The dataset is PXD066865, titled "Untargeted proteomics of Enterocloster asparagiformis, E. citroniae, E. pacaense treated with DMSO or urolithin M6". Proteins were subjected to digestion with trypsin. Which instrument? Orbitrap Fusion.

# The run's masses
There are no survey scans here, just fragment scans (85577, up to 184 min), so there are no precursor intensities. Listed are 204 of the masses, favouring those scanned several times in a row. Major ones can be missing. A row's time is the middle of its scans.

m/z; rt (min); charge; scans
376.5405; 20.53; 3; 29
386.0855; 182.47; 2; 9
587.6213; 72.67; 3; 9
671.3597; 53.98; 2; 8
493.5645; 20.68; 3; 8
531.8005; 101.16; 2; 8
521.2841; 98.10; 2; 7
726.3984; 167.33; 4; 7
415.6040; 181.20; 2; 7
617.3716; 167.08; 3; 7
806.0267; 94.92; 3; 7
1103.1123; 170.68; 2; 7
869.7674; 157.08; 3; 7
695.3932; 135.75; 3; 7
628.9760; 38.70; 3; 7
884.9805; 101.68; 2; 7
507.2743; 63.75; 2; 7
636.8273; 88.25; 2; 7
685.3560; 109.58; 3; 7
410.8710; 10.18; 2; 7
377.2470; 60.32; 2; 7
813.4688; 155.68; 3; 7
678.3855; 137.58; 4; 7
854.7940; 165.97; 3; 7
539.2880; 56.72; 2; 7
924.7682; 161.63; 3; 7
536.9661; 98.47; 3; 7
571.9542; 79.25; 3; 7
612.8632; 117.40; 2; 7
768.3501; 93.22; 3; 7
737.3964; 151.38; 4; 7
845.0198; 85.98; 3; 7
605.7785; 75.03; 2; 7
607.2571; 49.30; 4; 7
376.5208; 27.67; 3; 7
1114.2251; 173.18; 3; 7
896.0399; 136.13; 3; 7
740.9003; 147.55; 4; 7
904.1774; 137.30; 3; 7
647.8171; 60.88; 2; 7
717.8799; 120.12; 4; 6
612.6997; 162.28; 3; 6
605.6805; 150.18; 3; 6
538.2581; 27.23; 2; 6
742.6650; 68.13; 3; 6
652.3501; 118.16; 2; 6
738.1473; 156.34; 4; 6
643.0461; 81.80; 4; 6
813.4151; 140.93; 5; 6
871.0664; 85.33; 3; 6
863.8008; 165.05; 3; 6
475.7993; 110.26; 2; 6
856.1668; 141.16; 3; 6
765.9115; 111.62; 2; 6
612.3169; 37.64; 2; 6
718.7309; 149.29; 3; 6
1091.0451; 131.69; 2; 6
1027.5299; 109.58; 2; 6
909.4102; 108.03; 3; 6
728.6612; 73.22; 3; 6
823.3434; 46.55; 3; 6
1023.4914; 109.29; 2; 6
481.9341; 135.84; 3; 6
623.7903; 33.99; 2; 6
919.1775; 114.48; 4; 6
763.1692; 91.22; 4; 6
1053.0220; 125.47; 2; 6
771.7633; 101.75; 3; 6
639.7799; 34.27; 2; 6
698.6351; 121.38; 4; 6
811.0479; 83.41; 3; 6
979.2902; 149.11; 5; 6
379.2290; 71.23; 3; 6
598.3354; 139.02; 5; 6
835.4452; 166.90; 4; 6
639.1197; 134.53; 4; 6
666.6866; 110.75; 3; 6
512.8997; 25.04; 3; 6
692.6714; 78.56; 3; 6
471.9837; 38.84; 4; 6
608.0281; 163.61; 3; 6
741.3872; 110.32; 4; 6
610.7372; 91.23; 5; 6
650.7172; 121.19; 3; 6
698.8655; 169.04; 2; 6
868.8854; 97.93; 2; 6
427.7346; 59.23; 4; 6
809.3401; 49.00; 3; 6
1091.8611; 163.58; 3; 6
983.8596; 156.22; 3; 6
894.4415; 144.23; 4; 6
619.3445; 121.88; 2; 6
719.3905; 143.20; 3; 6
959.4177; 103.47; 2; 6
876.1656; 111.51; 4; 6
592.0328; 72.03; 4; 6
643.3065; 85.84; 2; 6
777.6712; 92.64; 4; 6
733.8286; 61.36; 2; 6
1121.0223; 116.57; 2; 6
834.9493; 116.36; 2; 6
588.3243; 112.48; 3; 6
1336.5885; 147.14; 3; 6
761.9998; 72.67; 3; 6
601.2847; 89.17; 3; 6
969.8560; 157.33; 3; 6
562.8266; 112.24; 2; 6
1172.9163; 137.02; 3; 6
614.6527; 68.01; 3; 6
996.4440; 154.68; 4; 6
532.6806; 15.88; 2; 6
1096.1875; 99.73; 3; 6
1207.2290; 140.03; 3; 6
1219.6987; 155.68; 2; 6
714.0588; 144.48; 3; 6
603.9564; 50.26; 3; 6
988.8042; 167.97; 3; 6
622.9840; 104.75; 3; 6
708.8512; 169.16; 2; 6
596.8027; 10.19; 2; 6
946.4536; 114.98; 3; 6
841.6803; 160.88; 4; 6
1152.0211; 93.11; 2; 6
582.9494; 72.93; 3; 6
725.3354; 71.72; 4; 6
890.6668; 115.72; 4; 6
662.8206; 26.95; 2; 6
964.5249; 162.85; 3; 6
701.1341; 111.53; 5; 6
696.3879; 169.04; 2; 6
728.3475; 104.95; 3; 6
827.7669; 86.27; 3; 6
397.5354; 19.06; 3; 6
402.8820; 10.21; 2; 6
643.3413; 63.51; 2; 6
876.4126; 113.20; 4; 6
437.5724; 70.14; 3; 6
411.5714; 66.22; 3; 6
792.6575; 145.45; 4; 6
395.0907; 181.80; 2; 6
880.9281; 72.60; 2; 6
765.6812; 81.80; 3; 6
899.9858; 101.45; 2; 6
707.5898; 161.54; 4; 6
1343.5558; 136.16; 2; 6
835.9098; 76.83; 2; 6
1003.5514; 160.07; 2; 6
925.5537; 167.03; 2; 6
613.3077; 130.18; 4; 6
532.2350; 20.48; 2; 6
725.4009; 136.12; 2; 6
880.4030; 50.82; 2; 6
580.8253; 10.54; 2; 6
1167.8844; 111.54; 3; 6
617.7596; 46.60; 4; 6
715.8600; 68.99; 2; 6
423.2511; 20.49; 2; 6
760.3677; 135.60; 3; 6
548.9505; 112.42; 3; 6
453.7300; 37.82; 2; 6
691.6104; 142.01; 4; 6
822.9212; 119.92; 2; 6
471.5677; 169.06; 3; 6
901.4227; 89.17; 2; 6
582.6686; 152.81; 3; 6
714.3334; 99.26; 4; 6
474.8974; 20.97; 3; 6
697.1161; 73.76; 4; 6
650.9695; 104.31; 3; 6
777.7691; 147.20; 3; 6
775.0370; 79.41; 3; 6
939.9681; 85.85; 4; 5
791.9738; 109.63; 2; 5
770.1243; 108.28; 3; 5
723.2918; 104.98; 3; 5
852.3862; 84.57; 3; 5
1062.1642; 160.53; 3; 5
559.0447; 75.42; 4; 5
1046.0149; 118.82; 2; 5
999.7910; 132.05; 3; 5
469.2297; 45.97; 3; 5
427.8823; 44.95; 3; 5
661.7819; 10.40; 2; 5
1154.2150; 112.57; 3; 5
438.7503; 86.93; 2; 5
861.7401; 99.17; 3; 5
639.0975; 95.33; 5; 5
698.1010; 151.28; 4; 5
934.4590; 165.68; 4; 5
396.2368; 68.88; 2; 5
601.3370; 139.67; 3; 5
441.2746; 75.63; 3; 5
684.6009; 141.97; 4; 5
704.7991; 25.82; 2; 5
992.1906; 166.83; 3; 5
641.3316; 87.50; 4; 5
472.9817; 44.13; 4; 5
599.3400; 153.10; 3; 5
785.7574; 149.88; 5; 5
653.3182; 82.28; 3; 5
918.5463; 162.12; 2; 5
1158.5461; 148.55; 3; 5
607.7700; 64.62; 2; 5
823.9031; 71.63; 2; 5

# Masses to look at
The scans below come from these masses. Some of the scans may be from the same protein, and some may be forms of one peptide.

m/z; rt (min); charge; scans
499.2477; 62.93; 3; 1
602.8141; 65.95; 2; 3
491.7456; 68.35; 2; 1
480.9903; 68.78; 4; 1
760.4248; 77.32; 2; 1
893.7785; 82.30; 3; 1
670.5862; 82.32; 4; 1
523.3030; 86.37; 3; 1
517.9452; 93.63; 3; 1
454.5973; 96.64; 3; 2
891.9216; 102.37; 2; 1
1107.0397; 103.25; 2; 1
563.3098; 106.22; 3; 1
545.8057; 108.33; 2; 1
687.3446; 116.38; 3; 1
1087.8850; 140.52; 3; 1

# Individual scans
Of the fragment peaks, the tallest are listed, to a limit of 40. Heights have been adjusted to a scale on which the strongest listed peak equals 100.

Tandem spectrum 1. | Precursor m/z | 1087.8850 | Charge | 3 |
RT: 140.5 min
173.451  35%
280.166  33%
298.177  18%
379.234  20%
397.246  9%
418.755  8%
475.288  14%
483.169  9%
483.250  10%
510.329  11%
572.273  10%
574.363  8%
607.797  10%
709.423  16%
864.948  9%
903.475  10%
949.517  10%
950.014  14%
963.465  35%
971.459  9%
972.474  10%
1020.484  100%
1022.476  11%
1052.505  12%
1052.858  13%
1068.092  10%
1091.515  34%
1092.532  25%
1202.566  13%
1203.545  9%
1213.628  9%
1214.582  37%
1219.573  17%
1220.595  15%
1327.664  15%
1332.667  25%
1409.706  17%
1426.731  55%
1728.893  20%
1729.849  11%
Peak identities: no ion series assigned
Peptide: unknown

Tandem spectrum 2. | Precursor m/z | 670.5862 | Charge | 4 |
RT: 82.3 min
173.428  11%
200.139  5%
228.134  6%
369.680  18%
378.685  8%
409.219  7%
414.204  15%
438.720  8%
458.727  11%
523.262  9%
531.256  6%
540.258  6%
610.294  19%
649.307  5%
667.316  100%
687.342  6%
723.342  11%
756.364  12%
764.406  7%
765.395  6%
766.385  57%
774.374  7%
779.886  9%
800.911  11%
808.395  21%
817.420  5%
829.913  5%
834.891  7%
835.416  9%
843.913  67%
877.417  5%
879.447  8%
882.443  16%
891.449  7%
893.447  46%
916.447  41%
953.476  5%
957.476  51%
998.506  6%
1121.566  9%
Peak identities:
409.22 → y3 +AYR
523.26 → y4 +N
610.29 → y5 +S
667.32 → y6 +G
766.39 → y7 +V
1121.57 → y11
765.40 → y15^2+
800.91 → y16^2+ +A
882.44 → y17^2+ +Y
953.48 → y19^2+ +AA
687.34 → b7
774.37 → b8 +S
916.45 → b10 +AA
458.73 → b10^2+
540.26 → b11^2+ +Y
723.34 → b15^2+
779.89 → b16^2+ +L
808.40 → b17^2+ +G
843.91 → b18^2+ +A
893.45 → b19^2+ +V
957.48 → b20^2+ +Q
649.31 → y6-H2O
877.42 → y8-NH3
438.72 → y8-H2O^2+
756.36 → b8-H2O
378.69 → b8-H2O^2+
414.20 → b9-H2O^2+
531.26 → b11-H2O^2+
998.51 → b21-NH3^2+
200.14 → VQ-CO internal
228.13 → VQ internal
Peptide: RGDIGSTSAAYATGHLGAVQVGSNAYR
Certainty: 0.99
Protein: Orotidine 5'-phosphate decarboxylase (pyrF, A0AA41FBL7, Enterocloster citroniae)

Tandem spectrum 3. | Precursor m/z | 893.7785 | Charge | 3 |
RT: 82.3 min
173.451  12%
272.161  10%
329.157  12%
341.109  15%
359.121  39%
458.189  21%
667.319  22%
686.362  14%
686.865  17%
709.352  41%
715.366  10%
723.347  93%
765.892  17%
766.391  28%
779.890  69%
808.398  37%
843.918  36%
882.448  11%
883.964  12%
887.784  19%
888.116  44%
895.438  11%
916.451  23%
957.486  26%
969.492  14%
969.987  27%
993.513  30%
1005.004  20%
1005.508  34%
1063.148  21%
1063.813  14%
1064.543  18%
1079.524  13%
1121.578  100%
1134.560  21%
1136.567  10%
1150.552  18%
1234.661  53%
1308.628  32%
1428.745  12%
The same neutral mass as scan 2, at another charge and at about the same time. The peaks in common include that scan's b16^2+, b17^2+, b18^2+, b20^2+, y6, y7, y11 and y17^2+.
Peak identities:
667.32 → y6
766.39 → y7 +V
993.51 → y9 +VQ
1064.54 → y10 +A
1121.58 → y11 +G
1234.66 → y12 +L
686.36 → y13^2+ +H
1428.75 → y14 +G
882.45 → y17^2+ +YAT
329.16 → b3 +RGD
916.45 → b10
1079.52 → b11 +Y
1150.55 → b12 +A
1308.63 → b14 +TG
723.35 → b15^2+ +H
779.89 → b16^2+ +L
808.40 → b17^2+ +G
843.92 → b18^2+ +A
957.49 → b20^2+ +VQ
887.78 → p-H2O^3+
888.12 → p-NH3^3+
686.87 → y13^2+ 13C
Peptide: RGDIGSTSAAYATGHLGAVQVGSNAYR
Certainty: 0.90
Protein: Orotidine 5'-phosphate decarboxylase (pyrF, A0AA41FBL7, Enterocloster citroniae)

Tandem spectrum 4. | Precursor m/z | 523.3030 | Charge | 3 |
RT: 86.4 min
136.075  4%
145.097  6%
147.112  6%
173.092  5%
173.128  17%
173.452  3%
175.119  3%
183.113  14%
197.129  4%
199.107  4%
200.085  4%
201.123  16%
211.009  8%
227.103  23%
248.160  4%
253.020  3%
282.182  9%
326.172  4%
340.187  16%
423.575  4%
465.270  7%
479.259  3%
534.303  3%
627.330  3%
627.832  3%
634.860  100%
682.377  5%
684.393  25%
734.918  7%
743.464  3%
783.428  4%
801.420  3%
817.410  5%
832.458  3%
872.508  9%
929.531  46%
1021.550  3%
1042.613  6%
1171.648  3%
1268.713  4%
Peak identities:
147.11 → y1 +K
248.16 → y2 +T
929.53 → y8
465.27 → y8^2+
1042.61 → y9 +I
1171.65 → y10 +E
1268.71 → y11 +P
634.86 → y11^2+
423.58 → y11^3+
684.39 → y12^2+ +V
734.92 → y13^2+ +T
201.12 → b2 +VT
183.11 → b2-H2O
282.18 → b3-H2O
173.13 → a2
197.13 → VP internal
199.11 → PE-CO internal
227.10 → PE internal
326.17 → VPE internal
340.19 → PEI internal
682.38 → PDKEVL internal
Peptide: VTVPEIPDKEVLTK
Certainty: 0.99
Protein: Anaerobic sulfite reductase subunit A (ABID13_000174, A0ABV2FRD3, Enterocloster citroniae)

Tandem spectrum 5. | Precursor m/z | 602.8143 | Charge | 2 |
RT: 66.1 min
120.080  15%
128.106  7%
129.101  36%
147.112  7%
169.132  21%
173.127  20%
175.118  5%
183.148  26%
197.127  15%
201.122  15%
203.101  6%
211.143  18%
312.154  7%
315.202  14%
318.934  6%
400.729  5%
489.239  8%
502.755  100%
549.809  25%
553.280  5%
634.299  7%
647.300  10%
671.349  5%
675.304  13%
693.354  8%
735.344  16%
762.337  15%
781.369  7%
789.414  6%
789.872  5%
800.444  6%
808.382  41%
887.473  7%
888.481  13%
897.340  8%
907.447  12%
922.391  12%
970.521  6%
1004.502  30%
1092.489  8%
Peak identities:
147.11 → y1 +K
315.20 → y3 +PA
693.35 → y7
808.38 → y8 +D
907.45 → y9 +V
1004.50 → y10 +P
502.76 → y10^2+
553.28 → y11^2+ +T
201.12 → b2 +VT
129.10 → y1-H2O
173.13 → a2
169.13 → PV-CO internal
197.13 → PV internal
312.15 → PVD internal
120.08 → imm(F)
Peptide: VTPVDSSGFPAK
Certainty: 0.99
Protein: dTDP-4-dehydrorhamnose reductase (rfbD, A0ABV1D0U7, Enterocloster hominis)

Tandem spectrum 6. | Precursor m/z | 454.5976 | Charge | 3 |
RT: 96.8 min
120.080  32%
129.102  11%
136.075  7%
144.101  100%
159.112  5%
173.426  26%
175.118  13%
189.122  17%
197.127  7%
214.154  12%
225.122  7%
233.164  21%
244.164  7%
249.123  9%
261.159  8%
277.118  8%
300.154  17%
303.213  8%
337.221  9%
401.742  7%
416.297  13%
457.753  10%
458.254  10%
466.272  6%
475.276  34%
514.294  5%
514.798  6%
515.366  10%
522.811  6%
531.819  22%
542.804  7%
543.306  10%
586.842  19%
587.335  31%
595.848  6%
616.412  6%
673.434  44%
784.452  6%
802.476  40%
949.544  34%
Peak identities:
303.21 → y2 +RK
416.30 → y3 +L
673.43 → y5 +KE
337.22 → y5^2+
802.48 → y6 +E
401.74 → y6^2+
261.16 → b2 +LF
129.10 → y1-H2O
542.80 → y9-NH3^2+
233.16 → a2
300.15 → IDA internal
120.08 → imm(F)
Peptide: LFIDAEKELRK
Certainty: 0.75
Lower-ranked matches: something else (0.25)
Protein: Sugar ABC transporter ATP-binding protein (WMQ36_02535, A0ABV1D256, Enterocloster hominis), if the peptide is right

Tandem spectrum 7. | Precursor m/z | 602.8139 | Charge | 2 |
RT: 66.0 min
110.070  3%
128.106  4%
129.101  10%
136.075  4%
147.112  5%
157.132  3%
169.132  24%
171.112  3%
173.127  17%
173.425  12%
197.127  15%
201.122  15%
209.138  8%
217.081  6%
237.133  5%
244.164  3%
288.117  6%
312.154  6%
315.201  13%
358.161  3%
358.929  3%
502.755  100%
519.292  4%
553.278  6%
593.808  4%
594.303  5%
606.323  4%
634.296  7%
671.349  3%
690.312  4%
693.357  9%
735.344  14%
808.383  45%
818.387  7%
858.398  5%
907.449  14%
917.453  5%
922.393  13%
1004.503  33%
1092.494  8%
The same precursor as scan 5 and at about the same time. Recurring here: scan 5's y1, y3, y7, y8, y9, y10, y10^2+ and y11^2+.
Peak identities:
147.11 → y1 +K
315.20 → y3 +PA
519.29 → y5 +GF
606.32 → y6 +S
693.36 → y7 +S
808.38 → y8 +D
907.45 → y9 +V
1004.50 → y10 +P
502.76 → y10^2+
553.28 → y11^2+ +T
201.12 → b2 +VT
129.10 → y1-H2O
173.13 → a2
593.81 → p-H2O^2+
594.30 → p-NH3^2+
169.13 → PV-CO internal
197.13 → PV internal
312.15 → PVD internal
Peptide: VTPVDSSGFPAK
Certainty: 0.99
Protein: dTDP-4-dehydrorhamnose reductase (rfbD, A0ABV1D0U7, Enterocloster hominis)

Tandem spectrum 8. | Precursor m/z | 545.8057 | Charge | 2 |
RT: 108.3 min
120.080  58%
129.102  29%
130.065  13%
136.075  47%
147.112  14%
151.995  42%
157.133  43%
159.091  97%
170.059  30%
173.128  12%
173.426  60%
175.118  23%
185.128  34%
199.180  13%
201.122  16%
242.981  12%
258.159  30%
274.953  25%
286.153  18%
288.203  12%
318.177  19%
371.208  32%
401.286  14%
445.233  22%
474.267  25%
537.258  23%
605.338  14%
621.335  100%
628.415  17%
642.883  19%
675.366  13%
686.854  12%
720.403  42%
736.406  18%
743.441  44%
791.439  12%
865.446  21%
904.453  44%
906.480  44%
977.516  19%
Peak identities:
147.11 → y1 +K
318.18 → y3 +NG
474.27 → y5 +GV
621.34 → y6 +F
720.40 → y7 +V
906.48 → y8 +W
977.52 → y9 +A
185.13 → b2 +IA
371.21 → b3 +W
129.10 → y1-H2O
445.23 → y8-NH3^2+
157.13 → a2
258.16 → WV-CO internal
286.15 → WV internal
120.08 → imm(F)
159.09 → imm(W)
Peptide: IAWVFGVNGK
Certainty: 0.99
Protein: dTDP-4-dehydrorhamnose reductase (rfbD, A0ABV1D0U7, Enterocloster hominis)

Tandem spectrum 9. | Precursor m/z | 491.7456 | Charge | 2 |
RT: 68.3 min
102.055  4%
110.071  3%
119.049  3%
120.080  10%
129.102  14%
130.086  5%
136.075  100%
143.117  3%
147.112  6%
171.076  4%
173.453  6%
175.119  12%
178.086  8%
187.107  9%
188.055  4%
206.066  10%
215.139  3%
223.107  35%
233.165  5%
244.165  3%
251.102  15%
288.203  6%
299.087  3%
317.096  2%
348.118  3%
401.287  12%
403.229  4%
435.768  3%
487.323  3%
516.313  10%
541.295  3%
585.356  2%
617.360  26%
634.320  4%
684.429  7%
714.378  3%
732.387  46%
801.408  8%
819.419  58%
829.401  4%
Peak identities:
175.12 → y1 +R
288.20 → y2 +I
401.29 → y3 +L
516.31 → y4 +D
617.36 → y5 +T
732.39 → y6 +D
819.42 → y7 +S
251.10 → b2 +YS
714.38 → y6-H2O
801.41 → y7-H2O
348.12 → b3-H2O
223.11 → a2
136.08 → imm(Y)
Peptide: YSDTDLIR
Certainty: 0.99
Protein: Anaerobic sulfite reductase subunit A (ABID13_000174, A0ABV2FRD3, Enterocloster citroniae)

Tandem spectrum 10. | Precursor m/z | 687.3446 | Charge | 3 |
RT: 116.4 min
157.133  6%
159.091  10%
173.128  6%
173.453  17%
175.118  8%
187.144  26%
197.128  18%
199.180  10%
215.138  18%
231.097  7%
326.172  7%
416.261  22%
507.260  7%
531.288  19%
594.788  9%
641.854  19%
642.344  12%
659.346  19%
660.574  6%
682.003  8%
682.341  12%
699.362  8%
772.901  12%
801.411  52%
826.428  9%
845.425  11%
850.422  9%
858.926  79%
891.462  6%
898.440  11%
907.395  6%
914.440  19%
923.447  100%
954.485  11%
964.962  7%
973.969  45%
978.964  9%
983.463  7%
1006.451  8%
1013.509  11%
Peak identities:
175.12 → y1 +R
416.26 → y4 +ALG
531.29 → y5 +D
659.35 → y6 +Q
845.43 → y7 +W
1013.51 → y9 +PA
507.26 → y9^2+
641.85 → y11^2+ +RL
699.36 → y12^2+ +D
772.90 → y13^2+ +F
801.41 → y14^2+ +G
858.93 → y15^2+ +N(deam)
923.45 → y16^2+ +E
973.97 → y17^2+ +T
215.14 → b2 +LT
914.44 → y16-H2O^2+
964.96 → y17-H2O^2+
197.13 → b2-H2O
326.17 → b3-H2O
187.14 → a2
231.10 → TE internal
159.09 → imm(W)
Peptide: LTEN(deam)GFDRLPAWQDALGR
Certainty: 0.99
Protein: a variant or close relative of dTDP-4-dehydrorhamnose reductase (rfbD, A0ABV1D0U7, Enterocloster hominis)

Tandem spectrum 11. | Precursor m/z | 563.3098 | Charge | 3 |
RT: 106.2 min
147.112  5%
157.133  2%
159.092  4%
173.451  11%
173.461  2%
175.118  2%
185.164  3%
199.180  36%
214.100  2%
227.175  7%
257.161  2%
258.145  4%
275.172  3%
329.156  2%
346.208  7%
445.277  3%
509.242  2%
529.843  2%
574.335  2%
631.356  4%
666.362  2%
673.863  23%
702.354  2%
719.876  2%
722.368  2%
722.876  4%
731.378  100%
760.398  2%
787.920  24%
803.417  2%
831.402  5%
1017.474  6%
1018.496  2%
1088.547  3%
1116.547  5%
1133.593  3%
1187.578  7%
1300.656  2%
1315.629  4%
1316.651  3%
Peak identities:
147.11 → y1 +K
275.17 → y2 +Q
346.21 → y3 +A
445.28 → y4 +V
631.36 → y5 +W
760.40 → y6 +E
1133.59 → y9 +PLY
673.86 → y11^2+ +GR
731.38 → y12^2+ +D
787.92 → y13^2+ +I
227.18 → b2 +LI
257.16 → y2-H2O
258.15 → y2-NH3
722.37 → y12-H2O^2+
199.18 → a2
329.16 → DGR internal
159.09 → imm(W)
722.88 → y12-H2O^2+ 13C
Peptide: LIDGRPLYEWVAQK
Certainty: 0.99
Protein: Orotidine 5'-phosphate decarboxylase (pyrF, A0AA41FBL7, Enterocloster citroniae)

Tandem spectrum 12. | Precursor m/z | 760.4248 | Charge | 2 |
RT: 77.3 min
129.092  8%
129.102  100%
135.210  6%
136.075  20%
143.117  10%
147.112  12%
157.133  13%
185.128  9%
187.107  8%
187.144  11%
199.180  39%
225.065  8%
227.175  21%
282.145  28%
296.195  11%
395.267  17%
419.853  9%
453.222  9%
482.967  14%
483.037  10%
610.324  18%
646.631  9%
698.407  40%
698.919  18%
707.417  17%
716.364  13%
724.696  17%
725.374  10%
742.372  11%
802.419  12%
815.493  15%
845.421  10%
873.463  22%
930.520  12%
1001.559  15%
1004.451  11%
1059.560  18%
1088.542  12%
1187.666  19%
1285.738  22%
Peak identities: no ion series assigned
Peptide: unassigned

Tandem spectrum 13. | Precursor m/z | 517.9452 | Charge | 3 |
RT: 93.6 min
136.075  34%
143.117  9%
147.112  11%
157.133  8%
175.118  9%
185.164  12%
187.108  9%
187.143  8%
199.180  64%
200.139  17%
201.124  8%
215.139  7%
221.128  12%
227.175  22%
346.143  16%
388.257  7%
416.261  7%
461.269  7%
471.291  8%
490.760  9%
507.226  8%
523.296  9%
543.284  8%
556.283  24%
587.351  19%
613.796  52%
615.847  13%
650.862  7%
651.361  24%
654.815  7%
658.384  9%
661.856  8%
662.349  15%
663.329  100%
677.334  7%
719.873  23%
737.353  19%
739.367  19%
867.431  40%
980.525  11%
Peak identities:
175.12 → y1 +R
523.30 → y4 +KYG
739.37 → y6 +TD
867.43 → y7 +Q
980.53 → y8 +I
490.76 → y8^2+
556.28 → y9^2+ +M
613.80 → y10^2+ +D
663.33 → y11^2+ +V
719.87 → y12^2+ +L
227.18 → b2 +LL
654.82 → y11-NH3^2+
199.18 → a2
346.14 → VDM internal
136.08 → imm(Y)
Peptide: LLVDMIQTDKYGR
Certainty: 0.99
Protein: dTDP-4-dehydrorhamnose reductase (rfbD, A0ABV1D0U7, Enterocloster hominis)

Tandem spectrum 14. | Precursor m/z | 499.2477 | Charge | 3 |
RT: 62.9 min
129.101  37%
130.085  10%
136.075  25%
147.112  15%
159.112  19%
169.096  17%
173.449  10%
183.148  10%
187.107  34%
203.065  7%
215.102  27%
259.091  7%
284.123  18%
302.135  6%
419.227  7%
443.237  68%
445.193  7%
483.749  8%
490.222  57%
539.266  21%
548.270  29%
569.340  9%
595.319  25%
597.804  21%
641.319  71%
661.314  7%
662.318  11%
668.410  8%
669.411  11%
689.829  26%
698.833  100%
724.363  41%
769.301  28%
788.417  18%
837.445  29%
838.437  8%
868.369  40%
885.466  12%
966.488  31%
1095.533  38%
Peak identities:
147.11 → y1 +K
595.32 → y4 +YRE
724.36 → y5 +E
837.45 → y6 +I
419.23 → y6^2+
966.49 → y7 +E
483.75 → y7^2+
1095.53 → y8 +E
548.27 → y8^2+
597.80 → y9^2+ +V
641.32 → y10^2+ +S
698.83 → y11^2+ +D
215.10 → b2 +VD
302.14 → b3 +S
129.10 → y1-H2O
130.09 → y1-NH3
539.27 → y8-H2O^2+
689.83 → y11-H2O^2+
284.12 → b3-H2O
187.11 → a2
203.07 → DS internal
259.09 → EE internal
445.19 → SVEE internal
136.08 → imm(Y)
Peptide: VDSVEEIEYREK
Certainty: 0.99
Protein: Anaerobic sulfite reductase subunit A (ABID13_000174, A0ABV2FRD3, Enterocloster citroniae)

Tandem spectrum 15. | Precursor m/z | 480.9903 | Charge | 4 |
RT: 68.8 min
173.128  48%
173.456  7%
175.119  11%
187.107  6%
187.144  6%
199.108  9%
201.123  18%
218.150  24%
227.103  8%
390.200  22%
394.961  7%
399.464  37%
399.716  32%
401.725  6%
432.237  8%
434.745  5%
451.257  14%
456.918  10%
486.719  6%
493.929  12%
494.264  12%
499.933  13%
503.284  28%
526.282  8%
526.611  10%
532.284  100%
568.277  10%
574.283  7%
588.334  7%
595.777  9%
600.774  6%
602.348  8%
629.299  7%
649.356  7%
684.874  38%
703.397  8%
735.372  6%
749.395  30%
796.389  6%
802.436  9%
Peak identities:
218.15 → y2 +AK
390.20 → y4 +GD
503.28 → y5 +I
602.35 → y6 +V
703.40 → y7 +T
796.39 → y14^2+
574.28 → y15^3+ +E
201.12 → b2 +TV
600.77 → b10-H2O^2+
173.13 → a2
Peptide: TVEYC[+58.0055]HEKGLTVIGDAK
Certainty: 0.90
Protein: Orotidine 5'-phosphate decarboxylase (pyrF, A0AA41FBL7, Enterocloster citroniae)

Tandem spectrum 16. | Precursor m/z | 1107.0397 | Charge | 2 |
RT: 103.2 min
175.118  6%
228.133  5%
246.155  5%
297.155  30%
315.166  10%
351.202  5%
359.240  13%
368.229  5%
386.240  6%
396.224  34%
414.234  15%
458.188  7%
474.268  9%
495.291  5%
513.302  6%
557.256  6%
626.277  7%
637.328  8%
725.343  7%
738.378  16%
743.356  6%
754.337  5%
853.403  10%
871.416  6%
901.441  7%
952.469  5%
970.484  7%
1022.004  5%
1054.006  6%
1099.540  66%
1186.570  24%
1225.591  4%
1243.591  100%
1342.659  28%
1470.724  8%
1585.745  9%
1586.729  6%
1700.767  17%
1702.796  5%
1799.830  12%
Peak identities:
175.12 → y1 +R
246.16 → y2 +A
359.24 → y3 +L
474.27 → y4 +D
637.33 → y5 +Y
738.38 → y6 +T
901.44 → y7 +Y
1099.54 → y9 +PT
1186.57 → y10 +S
1243.59 → y11 +G
1342.66 → y12 +V
1470.72 → y13 +Q
1585.75 → y14 +D
1700.77 → y15 +D
1799.83 → y16 +V
228.13 → b3 +GAV
315.17 → b4 +S
414.23 → b5 +V
513.30 → b6 +V
743.36 → b8 +DD
871.42 → b9 +Q
970.48 → b10 +V
1225.59 → y11-H2O
297.16 → b4-H2O
396.22 → b5-H2O
495.29 → b6-H2O
725.34 → b8-H2O
853.40 → b9-H2O
952.47 → b10-H2O
386.24 → a5
458.19 → VDDQ internal
626.28 → PTYTY internal
Peptide: GAVSVVDDQVGSPTYTYDLAR
Certainty: 0.99
Protein: a variant or close relative of dTDP-4-dehydrorhamnose reductase (rfbD, A0ABV1D0U7, Enterocloster hominis)

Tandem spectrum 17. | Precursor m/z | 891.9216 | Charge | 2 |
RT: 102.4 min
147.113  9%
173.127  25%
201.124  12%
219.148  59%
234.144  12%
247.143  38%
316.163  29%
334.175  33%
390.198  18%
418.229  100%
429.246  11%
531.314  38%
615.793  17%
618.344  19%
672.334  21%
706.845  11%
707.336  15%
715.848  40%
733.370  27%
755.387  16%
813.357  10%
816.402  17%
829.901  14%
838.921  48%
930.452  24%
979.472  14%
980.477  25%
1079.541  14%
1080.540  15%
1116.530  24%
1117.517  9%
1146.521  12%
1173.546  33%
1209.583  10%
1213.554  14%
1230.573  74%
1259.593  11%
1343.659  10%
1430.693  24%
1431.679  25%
Peak identities: no ion series assigned
Peptide: no peptide assigned

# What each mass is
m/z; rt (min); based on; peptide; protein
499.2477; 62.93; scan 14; VDSVEEIEYREK; Anaerobic sulfite reductase subunit A (A0ABV2FRD3)
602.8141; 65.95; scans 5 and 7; VTPVDSSGFPAK; rfbD
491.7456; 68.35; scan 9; YSDTDLIR; Anaerobic sulfite reductase subunit A (A0ABV2FRD3)
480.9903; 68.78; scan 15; TVEYC[+58.0055]HEKGLTVIGDAK; pyrF
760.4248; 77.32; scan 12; not assigned; -
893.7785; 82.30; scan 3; RGDIGSTSAAYATGHLGAVQVGSNAYR; pyrF
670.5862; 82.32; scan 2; RGDIGSTSAAYATGHLGAVQVGSNAYR; pyrF
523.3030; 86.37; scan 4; VTVPEIPDKEVLTK; Anaerobic sulfite reductase subunit A (A0ABV2FRD3)
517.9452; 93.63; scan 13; LLVDMIQTDKYGR; rfbD
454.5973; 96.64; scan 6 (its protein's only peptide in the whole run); LFIDAEKELRK (uncertain); Sugar ABC transporter ATP-binding protein (A0ABV1D256), if the peptide is right (rests on one peptide)
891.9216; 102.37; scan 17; not assigned; -
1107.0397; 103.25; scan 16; GAVSVVDDQVGSPTYTYDLAR; a variant or close relative of rfbD
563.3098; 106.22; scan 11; LIDGRPLYEWVAQK; pyrF
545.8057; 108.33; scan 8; IAWVFGVNGK; rfbD
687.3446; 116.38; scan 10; LTEN(deam)GFDRLPAWQDALGR; a variant or close relative of rfbD
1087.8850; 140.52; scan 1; not assigned; -

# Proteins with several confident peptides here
- Scans 2, 3, 11 and 15: 3 peptides of Orotidine 5'-phosphate decarboxylase (pyrF, A0AA41FBL7, Enterocloster citroniae). These scans cover residues 89-132 and 182-195 of its 305 residues.
- Scans 4, 9 and 14: 3 peptides of Anaerobic sulfite reductase subunit A (ABID13_000174, A0ABV2FRD3, Enterocloster citroniae). These scans cover residues 35-42, 46-57 and 199-212 of its 348 residues.
- Scans 5, 7, 8, 10, 13 and 16: 5 peptides of dTDP-4-dehydrorhamnose reductase (rfbD, A0ABV1D0U7, Enterocloster hominis) or of its close relatives.